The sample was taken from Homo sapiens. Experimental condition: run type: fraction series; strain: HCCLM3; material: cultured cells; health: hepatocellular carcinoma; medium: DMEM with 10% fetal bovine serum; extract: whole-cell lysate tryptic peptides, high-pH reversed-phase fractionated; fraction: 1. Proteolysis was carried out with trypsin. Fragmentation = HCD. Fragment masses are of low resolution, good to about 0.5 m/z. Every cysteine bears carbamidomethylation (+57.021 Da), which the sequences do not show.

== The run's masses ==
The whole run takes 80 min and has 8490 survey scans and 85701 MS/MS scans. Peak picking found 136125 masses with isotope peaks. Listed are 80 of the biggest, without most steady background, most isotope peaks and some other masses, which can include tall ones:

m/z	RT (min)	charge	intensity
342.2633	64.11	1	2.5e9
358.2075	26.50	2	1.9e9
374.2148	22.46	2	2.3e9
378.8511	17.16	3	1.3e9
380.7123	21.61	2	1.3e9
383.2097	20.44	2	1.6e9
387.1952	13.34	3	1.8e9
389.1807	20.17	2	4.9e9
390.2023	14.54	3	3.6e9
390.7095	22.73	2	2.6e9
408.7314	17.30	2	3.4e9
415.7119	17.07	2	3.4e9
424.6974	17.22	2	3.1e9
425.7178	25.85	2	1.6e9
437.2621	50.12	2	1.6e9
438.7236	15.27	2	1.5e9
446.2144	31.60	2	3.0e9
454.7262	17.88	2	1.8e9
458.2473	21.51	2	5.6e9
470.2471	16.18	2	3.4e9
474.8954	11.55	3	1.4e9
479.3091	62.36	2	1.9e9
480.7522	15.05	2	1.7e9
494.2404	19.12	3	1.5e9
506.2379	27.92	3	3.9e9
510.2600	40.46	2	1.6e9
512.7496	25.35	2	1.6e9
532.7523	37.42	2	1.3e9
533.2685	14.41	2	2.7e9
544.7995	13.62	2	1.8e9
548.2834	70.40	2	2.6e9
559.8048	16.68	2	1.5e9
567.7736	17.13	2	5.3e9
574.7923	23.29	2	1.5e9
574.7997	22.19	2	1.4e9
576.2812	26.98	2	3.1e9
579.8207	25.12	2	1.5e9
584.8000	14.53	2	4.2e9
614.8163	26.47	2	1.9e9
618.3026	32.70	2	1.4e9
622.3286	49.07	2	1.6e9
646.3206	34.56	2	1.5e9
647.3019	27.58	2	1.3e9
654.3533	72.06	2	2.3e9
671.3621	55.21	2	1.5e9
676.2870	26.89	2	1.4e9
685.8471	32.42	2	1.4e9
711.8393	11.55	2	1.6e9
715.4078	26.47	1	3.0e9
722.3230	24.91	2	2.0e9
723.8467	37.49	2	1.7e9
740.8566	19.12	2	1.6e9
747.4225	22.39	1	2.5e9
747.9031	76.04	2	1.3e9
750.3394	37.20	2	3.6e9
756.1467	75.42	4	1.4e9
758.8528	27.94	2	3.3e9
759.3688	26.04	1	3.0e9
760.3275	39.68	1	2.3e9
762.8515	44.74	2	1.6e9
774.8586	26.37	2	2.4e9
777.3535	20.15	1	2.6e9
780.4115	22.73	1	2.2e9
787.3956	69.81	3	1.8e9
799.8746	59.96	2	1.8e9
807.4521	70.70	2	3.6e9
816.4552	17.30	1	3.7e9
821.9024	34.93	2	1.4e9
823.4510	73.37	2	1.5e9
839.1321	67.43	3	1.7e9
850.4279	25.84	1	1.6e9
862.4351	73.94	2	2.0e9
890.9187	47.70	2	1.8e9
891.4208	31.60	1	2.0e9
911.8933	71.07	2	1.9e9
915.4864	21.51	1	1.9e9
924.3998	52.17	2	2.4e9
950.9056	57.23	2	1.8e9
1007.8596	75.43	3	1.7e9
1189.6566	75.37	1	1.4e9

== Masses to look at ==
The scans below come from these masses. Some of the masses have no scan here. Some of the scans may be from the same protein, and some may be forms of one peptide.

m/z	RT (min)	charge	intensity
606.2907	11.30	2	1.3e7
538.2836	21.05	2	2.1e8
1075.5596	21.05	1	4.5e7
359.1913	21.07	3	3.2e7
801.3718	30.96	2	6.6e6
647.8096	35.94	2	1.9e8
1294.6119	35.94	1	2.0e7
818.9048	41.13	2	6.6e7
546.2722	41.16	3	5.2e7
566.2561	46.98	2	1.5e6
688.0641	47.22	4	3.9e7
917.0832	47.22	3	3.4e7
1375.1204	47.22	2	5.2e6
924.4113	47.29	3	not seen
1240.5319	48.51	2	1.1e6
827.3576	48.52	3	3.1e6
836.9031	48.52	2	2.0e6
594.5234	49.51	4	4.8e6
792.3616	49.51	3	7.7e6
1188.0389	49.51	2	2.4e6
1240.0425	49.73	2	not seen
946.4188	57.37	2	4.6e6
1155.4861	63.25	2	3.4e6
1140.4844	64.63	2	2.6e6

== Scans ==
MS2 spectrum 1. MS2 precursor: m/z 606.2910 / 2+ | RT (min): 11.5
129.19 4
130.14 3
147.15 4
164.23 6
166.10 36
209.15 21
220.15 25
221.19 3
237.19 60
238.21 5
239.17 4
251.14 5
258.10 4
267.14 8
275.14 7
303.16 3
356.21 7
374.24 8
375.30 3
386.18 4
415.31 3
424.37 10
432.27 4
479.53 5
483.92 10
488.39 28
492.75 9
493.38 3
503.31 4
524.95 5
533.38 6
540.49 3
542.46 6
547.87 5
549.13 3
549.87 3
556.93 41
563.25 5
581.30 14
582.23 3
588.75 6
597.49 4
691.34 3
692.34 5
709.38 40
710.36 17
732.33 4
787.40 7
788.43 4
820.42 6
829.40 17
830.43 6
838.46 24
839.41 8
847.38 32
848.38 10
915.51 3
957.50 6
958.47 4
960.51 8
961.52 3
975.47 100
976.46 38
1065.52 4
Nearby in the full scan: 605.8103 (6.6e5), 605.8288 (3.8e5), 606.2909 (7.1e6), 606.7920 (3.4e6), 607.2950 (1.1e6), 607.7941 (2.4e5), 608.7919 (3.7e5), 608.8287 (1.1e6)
Top hit: VHHEPQLSDK and a sodium ion in place of a proton (+21.982 Da), position not fixed by the fragments
Confidence: 90%
Protein: Calumenin (CALU, O43852)
What each peak is:
y(1)-H2O: 129.19
y(1): 147.15
a(2): 209.15
b(2)-NH3: 220.15
b(2): 237.19
y(2)-NH3: 267.14
b(3)-H2O: 356.21
b(3): 374.24
y(8)²⁺: 488.39
b(4): 503.31
y(9)²⁺: 556.93
y(6)-H2O: 691.34
y(6)-NH3: 692.34
y(6): 709.38
y(7)-H2O: 820.42
y(7): 838.46
y(7) 13C: 839.41
y(8)-H2O: 957.50
y(8): 975.47
y(8) 13C: 976.46
b(9): 1065.52

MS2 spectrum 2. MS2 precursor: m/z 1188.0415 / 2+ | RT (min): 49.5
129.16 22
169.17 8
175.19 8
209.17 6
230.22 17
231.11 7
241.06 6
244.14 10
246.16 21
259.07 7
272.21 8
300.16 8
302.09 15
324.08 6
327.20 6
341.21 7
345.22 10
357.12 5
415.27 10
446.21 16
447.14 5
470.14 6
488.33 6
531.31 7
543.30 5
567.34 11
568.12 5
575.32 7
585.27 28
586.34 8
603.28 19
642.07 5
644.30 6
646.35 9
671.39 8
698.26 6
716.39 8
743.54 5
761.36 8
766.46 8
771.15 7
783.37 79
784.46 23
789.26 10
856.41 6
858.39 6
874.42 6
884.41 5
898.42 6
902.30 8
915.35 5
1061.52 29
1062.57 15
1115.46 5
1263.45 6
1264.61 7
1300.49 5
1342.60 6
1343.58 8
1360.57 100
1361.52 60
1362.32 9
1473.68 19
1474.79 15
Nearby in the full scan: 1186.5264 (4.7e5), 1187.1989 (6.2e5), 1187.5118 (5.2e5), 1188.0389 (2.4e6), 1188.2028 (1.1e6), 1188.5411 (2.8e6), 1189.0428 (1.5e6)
Top hit: EETKDWILPSDYDHAEAEAR
Confidence: 99%
Protein: Calumenin (CALU, O43852)
What each peak is:
y(1): 175.19
b(2)-H2O: 241.06
y(2): 246.16
b(2): 259.07
y(3)-H2O: 357.12
y(4): 446.21
y(4) 13C: 447.14
b(4)-H2O: 470.14
b(4): 488.33
b(5)-H2O: 585.27
b(5): 603.28
y(6): 646.35
a(6): 761.36
y(7): 783.37
y(7) 13C: 784.46
b(6): 789.26
a(7): 874.42
b(7)-H2O: 884.41
y(8): 898.42
b(7): 902.30
y(9): 1061.52
y(9) 13C: 1062.57
y(11): 1263.45
y(12)-H2O: 1342.60
y(12)-NH3: 1343.58
y(12): 1360.57
y(12) 13C: 1361.52
y(13): 1473.68
y(13) 13C: 1474.79

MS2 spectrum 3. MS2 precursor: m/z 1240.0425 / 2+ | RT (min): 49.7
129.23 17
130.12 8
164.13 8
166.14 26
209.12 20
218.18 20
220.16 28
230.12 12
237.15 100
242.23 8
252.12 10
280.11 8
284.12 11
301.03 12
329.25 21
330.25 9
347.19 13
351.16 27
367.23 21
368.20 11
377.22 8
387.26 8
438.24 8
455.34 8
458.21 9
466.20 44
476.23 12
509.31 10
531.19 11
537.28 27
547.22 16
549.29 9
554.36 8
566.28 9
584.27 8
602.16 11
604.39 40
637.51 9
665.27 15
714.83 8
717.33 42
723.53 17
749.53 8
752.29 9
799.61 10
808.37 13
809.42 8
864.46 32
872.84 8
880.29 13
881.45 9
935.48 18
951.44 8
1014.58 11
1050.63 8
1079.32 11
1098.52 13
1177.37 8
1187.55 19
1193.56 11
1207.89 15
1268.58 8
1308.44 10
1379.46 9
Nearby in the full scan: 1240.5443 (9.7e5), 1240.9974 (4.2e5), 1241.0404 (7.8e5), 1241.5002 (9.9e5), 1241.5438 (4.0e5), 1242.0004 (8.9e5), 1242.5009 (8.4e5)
Top hit: VHNDAQSFDYDHDAFLGAEEAK
Confidence: 99%
Protein: Calumenin (CALU, O43852)
What each peak is:
a(2): 209.12
y(2): 218.18
b(2): 237.15
y(3)-H2O: 329.25
y(3): 347.19
b(3): 351.16
a(4): 438.24
y(4)-H2O: 458.21
b(4): 466.20
y(4): 476.23
a(5): 509.31
b(5): 537.28
y(5): 547.22
y(6): 604.39
b(6): 665.27
y(7): 717.33
b(7): 752.29
b(14)²⁺: 808.37
y(8): 864.46
b(15)-H2O²⁺: 872.84
y(9): 935.48
y(10): 1050.63
b(10): 1177.37
y(11): 1187.55

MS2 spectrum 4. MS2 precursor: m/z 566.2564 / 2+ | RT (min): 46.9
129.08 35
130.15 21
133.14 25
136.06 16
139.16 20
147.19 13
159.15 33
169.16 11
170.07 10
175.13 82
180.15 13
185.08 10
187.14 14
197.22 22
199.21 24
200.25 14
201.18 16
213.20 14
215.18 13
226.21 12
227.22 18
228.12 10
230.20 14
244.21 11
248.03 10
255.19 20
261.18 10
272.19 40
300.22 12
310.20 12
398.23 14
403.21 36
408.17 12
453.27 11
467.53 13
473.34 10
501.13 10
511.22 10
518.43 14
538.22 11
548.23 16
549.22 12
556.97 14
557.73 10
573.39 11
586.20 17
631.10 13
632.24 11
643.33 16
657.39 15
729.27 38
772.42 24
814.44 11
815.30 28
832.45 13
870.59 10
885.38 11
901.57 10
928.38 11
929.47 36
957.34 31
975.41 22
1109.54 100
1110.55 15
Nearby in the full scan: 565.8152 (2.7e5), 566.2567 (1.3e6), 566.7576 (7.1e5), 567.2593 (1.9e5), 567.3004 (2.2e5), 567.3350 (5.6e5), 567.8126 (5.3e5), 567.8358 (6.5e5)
Top hit: WIYEDVER + a sodium ion in place of a proton (+21.982 Da) (site open)
Confidence: 90%
Protein: Calumenin (CALU, O43852)
What each peak is:
Imm-Y: 136.06
y(1): 175.13
a(2): 272.19
b(2): 300.22
y(3): 403.21
y(7)²⁺: 473.34
y(4): 518.43
b(5): 729.27
y(6)-NH3: 815.30
y(6): 832.45
y(7)-NH3: 928.38
b(7): 957.34

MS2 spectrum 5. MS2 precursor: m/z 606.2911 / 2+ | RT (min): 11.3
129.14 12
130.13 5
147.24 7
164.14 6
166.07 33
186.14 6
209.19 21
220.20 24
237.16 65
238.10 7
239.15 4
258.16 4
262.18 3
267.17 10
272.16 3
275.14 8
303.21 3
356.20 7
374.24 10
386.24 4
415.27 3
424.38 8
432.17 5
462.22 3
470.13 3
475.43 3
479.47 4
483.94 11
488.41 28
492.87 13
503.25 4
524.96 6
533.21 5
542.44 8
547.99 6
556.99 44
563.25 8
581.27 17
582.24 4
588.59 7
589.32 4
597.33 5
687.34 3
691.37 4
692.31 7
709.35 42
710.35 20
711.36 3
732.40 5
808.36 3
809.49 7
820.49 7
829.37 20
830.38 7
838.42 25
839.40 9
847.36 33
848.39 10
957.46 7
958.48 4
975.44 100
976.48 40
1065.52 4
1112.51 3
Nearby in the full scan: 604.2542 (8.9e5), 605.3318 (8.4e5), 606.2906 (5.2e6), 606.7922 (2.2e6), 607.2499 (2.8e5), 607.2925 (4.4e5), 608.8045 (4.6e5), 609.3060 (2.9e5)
Same precursor as scan 1 and at about the same time. A modification may sit on another residue here, which would move the fragments between the two sites. The peaks in common include scan 1's b(2), b(3), b(9), y(1), y(7), y(8), y(8)²⁺ and y(9)²⁺.
Top hit: VHHEPQLSDK plus a sodium ion in place of a proton (+21.982 Da), site not determined
Confidence: 90%
Protein: Calumenin (CALU, O43852)
What each peak is:
y(1)-H2O: 129.14
y(1): 147.24
a(2): 209.19
b(2): 237.16
y(2): 262.18
b(3)-H2O: 356.20
b(3): 374.24
y(4): 462.22
y(8)²⁺: 488.41
y(9)²⁺: 556.99
prec-H2O²⁺: 597.33
y(6): 687.34
b(6)-H2O: 732.40
y(7)-H2O: 820.49
y(7): 838.42
y(7) 13C: 839.40
y(8)-H2O: 957.46
y(8): 975.44
y(8) 13C: 976.48
b(9): 1065.52
y(9): 1112.51

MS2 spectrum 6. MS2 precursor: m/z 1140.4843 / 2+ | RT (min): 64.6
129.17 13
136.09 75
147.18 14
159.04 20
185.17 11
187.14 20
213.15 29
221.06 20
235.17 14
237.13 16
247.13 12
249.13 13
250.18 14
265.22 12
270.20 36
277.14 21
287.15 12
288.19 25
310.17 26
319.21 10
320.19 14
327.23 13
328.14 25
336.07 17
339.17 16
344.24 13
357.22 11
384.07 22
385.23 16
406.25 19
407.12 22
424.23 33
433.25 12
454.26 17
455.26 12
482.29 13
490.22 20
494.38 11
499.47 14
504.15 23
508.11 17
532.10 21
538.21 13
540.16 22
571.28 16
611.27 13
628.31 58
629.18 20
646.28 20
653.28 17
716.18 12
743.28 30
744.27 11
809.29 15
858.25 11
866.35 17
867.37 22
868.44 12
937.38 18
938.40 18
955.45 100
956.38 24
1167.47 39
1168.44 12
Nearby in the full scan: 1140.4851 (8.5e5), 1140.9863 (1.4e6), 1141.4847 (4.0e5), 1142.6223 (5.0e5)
Top hit: N[Deamidated]ATYGYVLDDPDPDDGFNYK
Confidence: 90%
Protein: Calumenin (CALU, O43852)
What each peak is:
y(1)-H2O: 129.17
Imm-Y: 136.09
y(1): 147.18
a(2): 159.04
b(2): 187.14
b(3)-H2O: 270.20
b(3): 288.19
y(2): 310.17
y(3)-H2O: 406.25
y(3): 424.23
b(4)-H2O: 433.25
b(5)-H2O: 490.22
b(5): 508.11
y(4): 571.28
y(5)-NH3: 611.27
y(5): 628.31
y(5) 13C: 629.18
b(6)-H2O: 653.28
y(6): 743.28
y(6) 13C: 744.27
y(7): 858.25
b(8)-NH3: 866.35
y(8)-H2O: 937.38
y(8)-NH3: 938.40
y(8): 955.45
y(8) 13C: 956.38
y(10): 1167.47
y(10) 13C: 1168.44

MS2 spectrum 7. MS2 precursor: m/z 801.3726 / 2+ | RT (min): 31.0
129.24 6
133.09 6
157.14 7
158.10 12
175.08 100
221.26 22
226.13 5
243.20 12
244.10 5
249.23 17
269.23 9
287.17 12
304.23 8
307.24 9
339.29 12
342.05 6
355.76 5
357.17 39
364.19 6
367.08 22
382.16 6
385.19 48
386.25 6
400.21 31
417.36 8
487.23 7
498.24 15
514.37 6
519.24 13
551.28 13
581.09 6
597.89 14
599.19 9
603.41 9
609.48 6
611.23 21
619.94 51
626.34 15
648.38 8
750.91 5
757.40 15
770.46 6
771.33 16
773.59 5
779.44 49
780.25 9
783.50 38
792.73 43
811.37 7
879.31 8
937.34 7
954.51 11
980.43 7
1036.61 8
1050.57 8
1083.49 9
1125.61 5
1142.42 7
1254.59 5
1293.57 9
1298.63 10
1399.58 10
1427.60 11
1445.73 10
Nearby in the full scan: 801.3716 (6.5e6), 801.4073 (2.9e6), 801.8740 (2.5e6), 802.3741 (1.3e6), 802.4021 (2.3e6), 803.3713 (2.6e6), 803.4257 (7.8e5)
Top hit: TFDQLTPEESKER plus a sodium ion in place of a proton (+21.982 Da), site not determined
Confidence: 90%
Protein: Calumenin (CALU, O43852)
What each peak is:
y(1)-H2O: 157.14
y(1)-NH3: 158.10
y(1): 175.08
b(2): 249.23
y(2)-NH3: 287.17
y(2): 304.23
y(4): 519.24
a(5): 599.19
y(5): 648.38
y(12)²⁺: 750.91
prec-H2O²⁺: 792.73
b(8)-NH3: 937.34
b(8): 954.51
b(9): 1083.49
a(10): 1142.42
b(11): 1298.63
a(12): 1399.58
b(12): 1427.60

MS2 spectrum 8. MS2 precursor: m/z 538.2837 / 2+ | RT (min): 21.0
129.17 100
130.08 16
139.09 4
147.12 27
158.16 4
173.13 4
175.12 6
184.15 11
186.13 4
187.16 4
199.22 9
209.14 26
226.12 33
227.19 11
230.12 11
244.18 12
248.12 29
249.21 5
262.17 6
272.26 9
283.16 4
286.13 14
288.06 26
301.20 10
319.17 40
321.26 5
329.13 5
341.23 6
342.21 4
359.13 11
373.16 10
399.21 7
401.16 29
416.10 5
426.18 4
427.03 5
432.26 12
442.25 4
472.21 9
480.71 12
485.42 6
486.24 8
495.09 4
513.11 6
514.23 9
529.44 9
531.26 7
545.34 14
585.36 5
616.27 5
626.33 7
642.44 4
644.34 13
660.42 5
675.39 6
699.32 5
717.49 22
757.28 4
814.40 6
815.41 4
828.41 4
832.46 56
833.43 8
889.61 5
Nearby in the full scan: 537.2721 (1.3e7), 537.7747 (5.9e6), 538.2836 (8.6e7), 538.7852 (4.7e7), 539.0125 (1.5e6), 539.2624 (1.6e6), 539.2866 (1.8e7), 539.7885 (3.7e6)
Top hit: DKDGDLIATK
Confidence: 99%
Protein: Calumenin (CALU, O43852)
What each peak is:
y(1)-H2O: 129.17
y(1): 147.12
b(2)-H2O: 226.12
y(2)-H2O: 230.12
b(2): 244.18
y(2): 248.12
y(3)-H2O: 301.20
y(3): 319.17
b(3)-H2O: 341.23
b(3): 359.13
b(4)-NH3: 399.21
b(4): 416.10
y(4): 432.26
y(9)²⁺: 480.71
b(5)-H2O: 513.11
b(5)-NH3: 514.23
prec-H2O²⁺: 529.44
b(5): 531.26
y(5): 545.34
a(6): 616.27
b(6)-H2O: 626.33
y(6)-H2O: 642.44
b(6): 644.34
y(6): 660.42
y(7)-H2O: 699.32
y(7): 717.49
b(7): 757.28
y(8)-H2O: 814.40
b(8): 828.41
y(8): 832.46
y(8) 13C: 833.43

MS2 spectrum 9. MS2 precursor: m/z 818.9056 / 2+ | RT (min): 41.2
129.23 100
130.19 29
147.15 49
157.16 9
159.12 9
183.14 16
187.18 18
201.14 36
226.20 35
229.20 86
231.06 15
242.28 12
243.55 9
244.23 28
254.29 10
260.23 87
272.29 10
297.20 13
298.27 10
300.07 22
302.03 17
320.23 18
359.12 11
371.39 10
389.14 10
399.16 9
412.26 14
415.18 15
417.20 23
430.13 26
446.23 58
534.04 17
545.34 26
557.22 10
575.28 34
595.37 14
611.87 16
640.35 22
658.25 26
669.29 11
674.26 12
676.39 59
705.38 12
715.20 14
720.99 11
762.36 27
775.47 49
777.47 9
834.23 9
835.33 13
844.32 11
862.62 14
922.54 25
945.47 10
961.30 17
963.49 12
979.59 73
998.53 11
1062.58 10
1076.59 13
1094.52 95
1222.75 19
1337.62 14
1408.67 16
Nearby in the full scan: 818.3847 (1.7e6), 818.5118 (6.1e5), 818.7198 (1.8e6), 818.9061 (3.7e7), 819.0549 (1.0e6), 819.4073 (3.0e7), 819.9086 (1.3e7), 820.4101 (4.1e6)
Top hit: IDADKDGFVTEGELK
Confidence: 99%
Protein: a variant or close relative of Calumenin (CALU, O43852)
What each peak is:
y(1)-H2O: 129.23
y(1): 147.15
a(2): 201.14
b(2): 229.20
y(2)-H2O: 242.28
y(2): 260.23
a(3): 272.29
b(3): 300.07
y(3): 389.14
b(4): 415.18
y(4): 446.23
y(5)-H2O: 557.22
y(5): 575.28
y(11)²⁺: 611.87
b(6)-H2O: 640.35
b(6): 658.25
y(12)²⁺: 669.29
y(6): 676.39
b(7): 715.20
y(14)²⁺: 762.36
y(7): 775.47
b(8)-H2O: 844.32
b(8): 862.62
y(8): 922.54
b(9): 961.30
y(9): 979.59
b(10): 1062.58
y(10)-H2O: 1076.59
y(10): 1094.52
y(11): 1222.75
y(12): 1337.62
y(13): 1408.67

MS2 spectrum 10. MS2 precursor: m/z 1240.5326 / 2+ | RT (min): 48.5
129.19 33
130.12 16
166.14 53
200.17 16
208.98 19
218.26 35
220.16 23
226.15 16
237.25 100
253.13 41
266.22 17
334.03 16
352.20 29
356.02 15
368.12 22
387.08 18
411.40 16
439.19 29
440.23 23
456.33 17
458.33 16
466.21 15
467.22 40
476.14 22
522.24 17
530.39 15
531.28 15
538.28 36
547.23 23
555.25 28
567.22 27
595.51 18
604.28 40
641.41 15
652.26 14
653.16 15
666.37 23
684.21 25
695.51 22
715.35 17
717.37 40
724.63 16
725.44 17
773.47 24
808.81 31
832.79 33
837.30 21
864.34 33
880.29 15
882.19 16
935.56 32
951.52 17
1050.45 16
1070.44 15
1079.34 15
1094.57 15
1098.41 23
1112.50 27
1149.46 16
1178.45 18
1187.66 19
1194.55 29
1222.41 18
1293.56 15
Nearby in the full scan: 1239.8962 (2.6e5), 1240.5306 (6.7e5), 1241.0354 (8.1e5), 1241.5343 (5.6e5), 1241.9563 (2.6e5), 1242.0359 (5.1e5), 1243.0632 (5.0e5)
Compared with scan 3, the neutral mass is about 0.98 Da heavier. Shared peaks include scan 3's y(2), y(4), y(5), y(6), y(7), y(9), y(10) and y(11).
Top hit: VHN[Deamidated]DAQSFDYDHDAFLGAEEAK
Confidence: 98%
Protein: Calumenin (CALU, O43852)
What each peak is:
y(1)-H2O: 129.19
y(2)-H2O: 200.17
y(2): 218.26
b(2): 237.25
b(3): 352.20
a(4): 439.19
b(4): 467.22
y(4): 476.14
b(5): 538.28
y(5): 547.23
y(6): 604.28
b(6): 666.37
y(7): 717.37
a(7): 725.44
b(13)²⁺: 773.47
b(14)²⁺: 808.81
y(8) or y(15)²⁺: 864.34
y(9): 935.56
y(10): 1050.45
b(10): 1178.45
y(11): 1187.66
b(11): 1293.56

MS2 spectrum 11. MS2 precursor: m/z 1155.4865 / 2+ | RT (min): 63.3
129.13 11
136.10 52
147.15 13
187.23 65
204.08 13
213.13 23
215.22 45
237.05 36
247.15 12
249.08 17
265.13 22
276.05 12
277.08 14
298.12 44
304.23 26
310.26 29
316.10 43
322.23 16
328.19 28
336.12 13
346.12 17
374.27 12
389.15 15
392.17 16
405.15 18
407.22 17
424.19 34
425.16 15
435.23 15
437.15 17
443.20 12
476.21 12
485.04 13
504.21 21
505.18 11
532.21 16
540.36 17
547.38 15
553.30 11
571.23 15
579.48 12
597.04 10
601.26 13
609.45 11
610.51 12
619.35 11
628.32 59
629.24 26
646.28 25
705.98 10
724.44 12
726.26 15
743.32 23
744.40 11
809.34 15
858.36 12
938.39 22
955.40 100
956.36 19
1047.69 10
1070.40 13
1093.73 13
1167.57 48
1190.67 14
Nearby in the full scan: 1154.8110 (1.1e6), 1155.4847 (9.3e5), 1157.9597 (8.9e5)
Top hit: N[Deamidated]VTYGTYLDDPDPDDGFNYK
Confidence: 98%
Protein: a variant or close relative of Calumenin (CALU, O43852)
What each peak is:
y(1)-H2O: 129.13
Imm-Y: 136.10
y(1): 147.15
a(2): 187.23
b(2): 215.22
b(3)-H2O: 298.12
y(2): 310.26
b(3): 316.10
y(3)-NH3: 407.22
y(3): 424.19
y(4)-H2O: 553.30
y(4): 571.23
b(6)-H2O: 619.35
y(5): 628.32
y(5) 13C: 629.24
y(6)-NH3: 726.26
y(6): 743.32
y(6) 13C: 744.40
y(7): 858.36
y(8)-NH3: 938.39
y(8): 955.40
y(8) 13C: 956.36
y(9): 1070.40
y(10): 1167.57

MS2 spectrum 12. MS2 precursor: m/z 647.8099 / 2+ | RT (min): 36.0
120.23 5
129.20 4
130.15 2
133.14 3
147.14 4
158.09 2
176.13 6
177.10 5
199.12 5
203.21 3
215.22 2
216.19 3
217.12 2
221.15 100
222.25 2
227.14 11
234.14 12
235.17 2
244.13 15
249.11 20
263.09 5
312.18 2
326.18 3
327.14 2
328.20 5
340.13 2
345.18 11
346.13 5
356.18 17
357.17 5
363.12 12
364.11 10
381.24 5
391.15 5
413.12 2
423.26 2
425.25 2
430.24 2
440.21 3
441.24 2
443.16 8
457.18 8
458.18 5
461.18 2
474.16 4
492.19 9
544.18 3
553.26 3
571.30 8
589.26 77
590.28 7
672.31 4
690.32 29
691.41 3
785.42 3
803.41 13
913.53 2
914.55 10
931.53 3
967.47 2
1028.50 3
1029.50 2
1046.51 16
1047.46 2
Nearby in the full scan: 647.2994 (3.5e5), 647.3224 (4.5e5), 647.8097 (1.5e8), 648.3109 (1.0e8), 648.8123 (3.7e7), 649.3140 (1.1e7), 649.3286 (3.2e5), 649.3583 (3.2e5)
Top hit: TFDQLTPEESK
Confidence: 99%
Protein: Calumenin (CALU, O43852)
What each peak is:
y(1): 147.14
y(2)-H2O: 216.19
a(2): 221.15
y(2): 234.14
b(2): 249.11
y(3)-H2O: 345.18
y(3): 363.12
b(3): 364.11
y(4) or b(4): 492.19
y(5)-H2O: 571.30
y(5): 589.26
y(5) 13C: 590.28
y(6)-H2O: 672.31
y(6): 690.32
y(6) 13C: 691.41
y(7) or b(7): 803.41
b(8)-H2O or y(8)-NH3: 914.55
y(8): 931.53
y(9)-H2O: 1028.50
y(9): 1046.51
y(9) 13C: 1047.46

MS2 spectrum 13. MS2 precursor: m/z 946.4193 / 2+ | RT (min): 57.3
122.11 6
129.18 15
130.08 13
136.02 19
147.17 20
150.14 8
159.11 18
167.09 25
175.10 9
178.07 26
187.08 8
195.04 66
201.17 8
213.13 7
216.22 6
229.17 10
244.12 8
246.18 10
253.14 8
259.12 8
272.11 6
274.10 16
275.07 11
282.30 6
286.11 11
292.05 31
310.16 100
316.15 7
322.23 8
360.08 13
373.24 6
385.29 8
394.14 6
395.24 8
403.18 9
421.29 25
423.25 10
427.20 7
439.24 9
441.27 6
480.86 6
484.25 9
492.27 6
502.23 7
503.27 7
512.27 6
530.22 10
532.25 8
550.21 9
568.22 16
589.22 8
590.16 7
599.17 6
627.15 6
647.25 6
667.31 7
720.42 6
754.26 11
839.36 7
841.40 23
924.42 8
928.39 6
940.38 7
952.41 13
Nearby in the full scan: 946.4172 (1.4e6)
Top hit: GHDLN[Deamidated]EDGLVSWEEYK
Confidence: 95%
Protein: Calumenin (CALU, O43852)
What each peak is:
y(1)-H2O: 129.18
Imm-Y: 136.02
y(1): 147.17
Imm-W: 159.11
a(2): 167.09
b(2): 195.04
b(3)-H2O or y(2)-H2O: 292.05
y(2) or b(3): 310.16
a(4): 395.24
y(3)-H2O: 421.29
b(4): 423.25
y(3): 439.24
y(4)-H2O: 550.21
y(4): 568.22
b(6): 667.31
y(5) or a(7): 754.26
b(8): 839.36
y(6): 841.40
a(9): 924.42
y(7): 940.38
b(9): 952.41

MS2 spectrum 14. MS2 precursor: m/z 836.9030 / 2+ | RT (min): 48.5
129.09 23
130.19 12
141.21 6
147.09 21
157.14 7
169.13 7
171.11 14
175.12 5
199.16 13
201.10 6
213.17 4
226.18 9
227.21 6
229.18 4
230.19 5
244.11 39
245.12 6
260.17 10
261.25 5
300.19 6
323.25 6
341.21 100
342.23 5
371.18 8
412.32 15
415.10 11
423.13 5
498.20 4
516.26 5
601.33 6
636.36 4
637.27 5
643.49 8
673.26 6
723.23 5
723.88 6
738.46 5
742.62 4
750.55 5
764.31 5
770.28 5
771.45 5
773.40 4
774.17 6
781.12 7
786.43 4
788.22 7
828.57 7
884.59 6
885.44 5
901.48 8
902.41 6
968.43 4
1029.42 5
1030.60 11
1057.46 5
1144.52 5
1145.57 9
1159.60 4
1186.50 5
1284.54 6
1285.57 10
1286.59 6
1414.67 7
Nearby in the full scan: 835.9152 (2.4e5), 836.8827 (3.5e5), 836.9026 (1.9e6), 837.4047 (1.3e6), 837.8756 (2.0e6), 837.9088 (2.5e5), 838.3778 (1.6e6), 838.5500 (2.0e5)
Top hit: IDGDKDGFVTVDELK with a sodium ion in place of a proton (+21.982 Da); the site is not settled
Confidence: 90%
Protein: Calumenin (CALU, O43852)
What each peak is:
y(1)-H2O: 129.09
y(1): 147.09
a(2): 201.10
b(2): 229.18
y(2): 260.17
y(3)-H2O: 371.18
y(9): 1029.42
b(10)-H2O: 1030.60
y(10): 1144.52
b(12): 1284.54

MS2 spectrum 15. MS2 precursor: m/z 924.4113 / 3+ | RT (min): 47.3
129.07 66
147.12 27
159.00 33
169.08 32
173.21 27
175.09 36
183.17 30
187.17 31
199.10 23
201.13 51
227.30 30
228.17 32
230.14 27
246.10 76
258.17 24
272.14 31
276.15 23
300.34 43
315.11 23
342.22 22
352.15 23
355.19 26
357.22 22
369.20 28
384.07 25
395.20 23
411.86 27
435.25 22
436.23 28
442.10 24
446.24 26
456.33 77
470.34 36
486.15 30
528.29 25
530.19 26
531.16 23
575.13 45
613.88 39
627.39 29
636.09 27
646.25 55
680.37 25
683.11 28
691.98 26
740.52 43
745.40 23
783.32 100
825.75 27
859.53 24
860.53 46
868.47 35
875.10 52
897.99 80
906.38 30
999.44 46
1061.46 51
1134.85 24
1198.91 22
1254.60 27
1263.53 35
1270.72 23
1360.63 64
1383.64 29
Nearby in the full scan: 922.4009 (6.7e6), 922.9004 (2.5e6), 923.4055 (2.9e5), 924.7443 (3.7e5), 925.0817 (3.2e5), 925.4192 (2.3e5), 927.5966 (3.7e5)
Relative to scan 2, the neutral mass is about 396.14 Da heavier. The peaks in common include scan 2's y(1), y(2), y(4), y(6), y(7), y(9) and y(12). Moved by the same mass: scan 2's b(5) to 999.44 (b(8) here).
Top hit: MDKEETKDWILPSDYDHAEAEAR + a sodium ion in place of a proton (+21.982 Da) (site open)
Confidence: 90%
Protein: Calumenin (CALU, O43852)
What each peak is:
Imm-W: 159.00
y(1): 175.09
y(2)-H2O: 228.17
y(2): 246.10
b(3)-H2O or y(3)-H2O: 357.22
y(4): 446.24
b(4)-H2O: 486.15
y(5): 575.13
y(6): 646.25
y(7): 783.32
b(8): 999.44
y(9): 1061.46
y(19)²⁺: 1134.85
y(20)²⁺ or b(20)²⁺: 1198.91
y(11) or b(21)²⁺: 1263.53
y(12): 1360.63

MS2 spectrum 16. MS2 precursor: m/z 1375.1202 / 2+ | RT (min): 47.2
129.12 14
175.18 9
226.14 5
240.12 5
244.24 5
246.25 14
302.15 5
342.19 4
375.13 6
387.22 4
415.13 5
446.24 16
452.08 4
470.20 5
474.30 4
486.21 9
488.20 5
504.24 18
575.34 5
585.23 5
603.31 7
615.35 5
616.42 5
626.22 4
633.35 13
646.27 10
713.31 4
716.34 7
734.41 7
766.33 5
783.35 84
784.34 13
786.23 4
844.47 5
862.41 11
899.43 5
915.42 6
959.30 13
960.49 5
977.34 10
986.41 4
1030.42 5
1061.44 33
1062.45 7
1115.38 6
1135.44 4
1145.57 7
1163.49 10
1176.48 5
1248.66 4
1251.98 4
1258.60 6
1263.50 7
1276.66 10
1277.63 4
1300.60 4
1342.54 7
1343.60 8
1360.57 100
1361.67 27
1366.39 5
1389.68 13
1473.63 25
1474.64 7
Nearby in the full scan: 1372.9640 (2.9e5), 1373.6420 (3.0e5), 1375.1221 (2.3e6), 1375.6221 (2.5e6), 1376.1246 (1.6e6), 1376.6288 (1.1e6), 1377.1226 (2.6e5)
Against scan 15, the neutral mass is about 21.99 Da lighter. Recurring here: that scan's y(1), y(2), y(4), y(5), y(6), y(7), y(9) and y(12). Moved by the same mass: scan 15's b(8) to 977.34.
Top hit: MDKEETKDWILPSDYDHAEAEAR
Confidence: 99%
Protein: Calumenin (CALU, O43852)
What each peak is:
y(1): 175.18
y(2): 246.25
y(4): 446.24
b(4)-H2O: 486.21
b(4): 504.24
y(5): 575.34
b(5)-H2O: 615.35
b(5): 633.35
y(6): 646.27
b(6)-H2O: 716.34
b(6): 734.41
y(7)-NH3: 766.33
y(7): 783.35
y(7) 13C: 784.34
b(7)-H2O: 844.47
b(7): 862.41
b(8)-H2O: 959.30
b(8): 977.34
y(9): 1061.44
y(9) 13C: 1062.45
a(9): 1135.44
b(9)-H2O: 1145.57
b(9): 1163.49
y(10): 1176.48
a(10): 1248.66
b(10)-H2O: 1258.60
y(11): 1263.50
b(10): 1276.66
b(10) 13C: 1277.63
y(22)-H2O²⁺: 1300.60
y(12)-H2O: 1342.54
y(12)-NH3: 1343.60
y(12): 1360.57
y(12) 13C: 1361.67
b(11): 1389.68
y(13): 1473.63
y(13) 13C: 1474.64

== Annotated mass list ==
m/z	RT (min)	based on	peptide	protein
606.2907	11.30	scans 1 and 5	VHHEPQLSDK with a sodium ion in place of a proton (+21.982 Da) (unlocalised)	CALU
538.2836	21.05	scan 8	DKDGDLIATK	CALU
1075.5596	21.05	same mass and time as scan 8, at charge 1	DKDGDLIATK	CALU
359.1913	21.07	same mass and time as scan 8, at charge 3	DKDGDLIATK	CALU
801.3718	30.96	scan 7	TFDQLTPEESKER + a sodium ion in place of a proton (+21.982 Da) (site open)	CALU
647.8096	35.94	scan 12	TFDQLTPEESK	CALU
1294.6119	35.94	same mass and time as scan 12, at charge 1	TFDQLTPEESK	CALU
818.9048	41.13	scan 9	IDADKDGFVTEGELK	a variant or close relative of CALU
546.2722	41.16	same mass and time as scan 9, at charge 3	IDADKDGFVTEGELK	a variant or close relative of CALU
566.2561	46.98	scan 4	WIYEDVER plus a sodium ion in place of a proton (+21.982 Da), site not determined	CALU
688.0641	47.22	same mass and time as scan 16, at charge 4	MDKEETKDWILPSDYDHAEAEAR	CALU
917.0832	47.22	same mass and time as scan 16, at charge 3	MDKEETKDWILPSDYDHAEAEAR	CALU
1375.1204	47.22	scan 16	MDKEETKDWILPSDYDHAEAEAR	CALU
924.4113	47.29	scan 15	MDKEETKDWILPSDYDHAEAEAR + a sodium ion in place of a proton (+21.982 Da) (site open)	CALU
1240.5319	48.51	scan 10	VHN[Deamidated]DAQSFDYDHDAFLGAEEAK	CALU
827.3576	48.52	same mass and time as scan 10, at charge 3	VHN[Deamidated]DAQSFDYDHDAFLGAEEAK	CALU
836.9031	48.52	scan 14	IDGDKDGFVTVDELK plus a sodium ion in place of a proton (+21.982 Da), site not determined	CALU
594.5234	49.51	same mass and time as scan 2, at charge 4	EETKDWILPSDYDHAEAEAR	CALU
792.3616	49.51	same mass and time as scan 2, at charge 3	EETKDWILPSDYDHAEAEAR	CALU
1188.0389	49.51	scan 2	EETKDWILPSDYDHAEAEAR	CALU
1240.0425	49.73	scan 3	VHNDAQSFDYDHDAFLGAEEAK	CALU
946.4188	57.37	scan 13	GHDLN[Deamidated]EDGLVSWEEYK	CALU
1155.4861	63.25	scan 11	N[Deamidated]VTYGTYLDDPDPDDGFNYK	a variant or close relative of CALU
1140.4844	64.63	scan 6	N[Deamidated]ATYGYVLDDPDPDDGFNYK	CALU

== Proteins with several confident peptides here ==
- Scans 1, 2, 3, 4, 5, 6, 7, 8, 9, 10, 11, 12, 13, 14, 15 and 16: 13 peptides of Calumenin (CALU, O43852) or of its close relatives.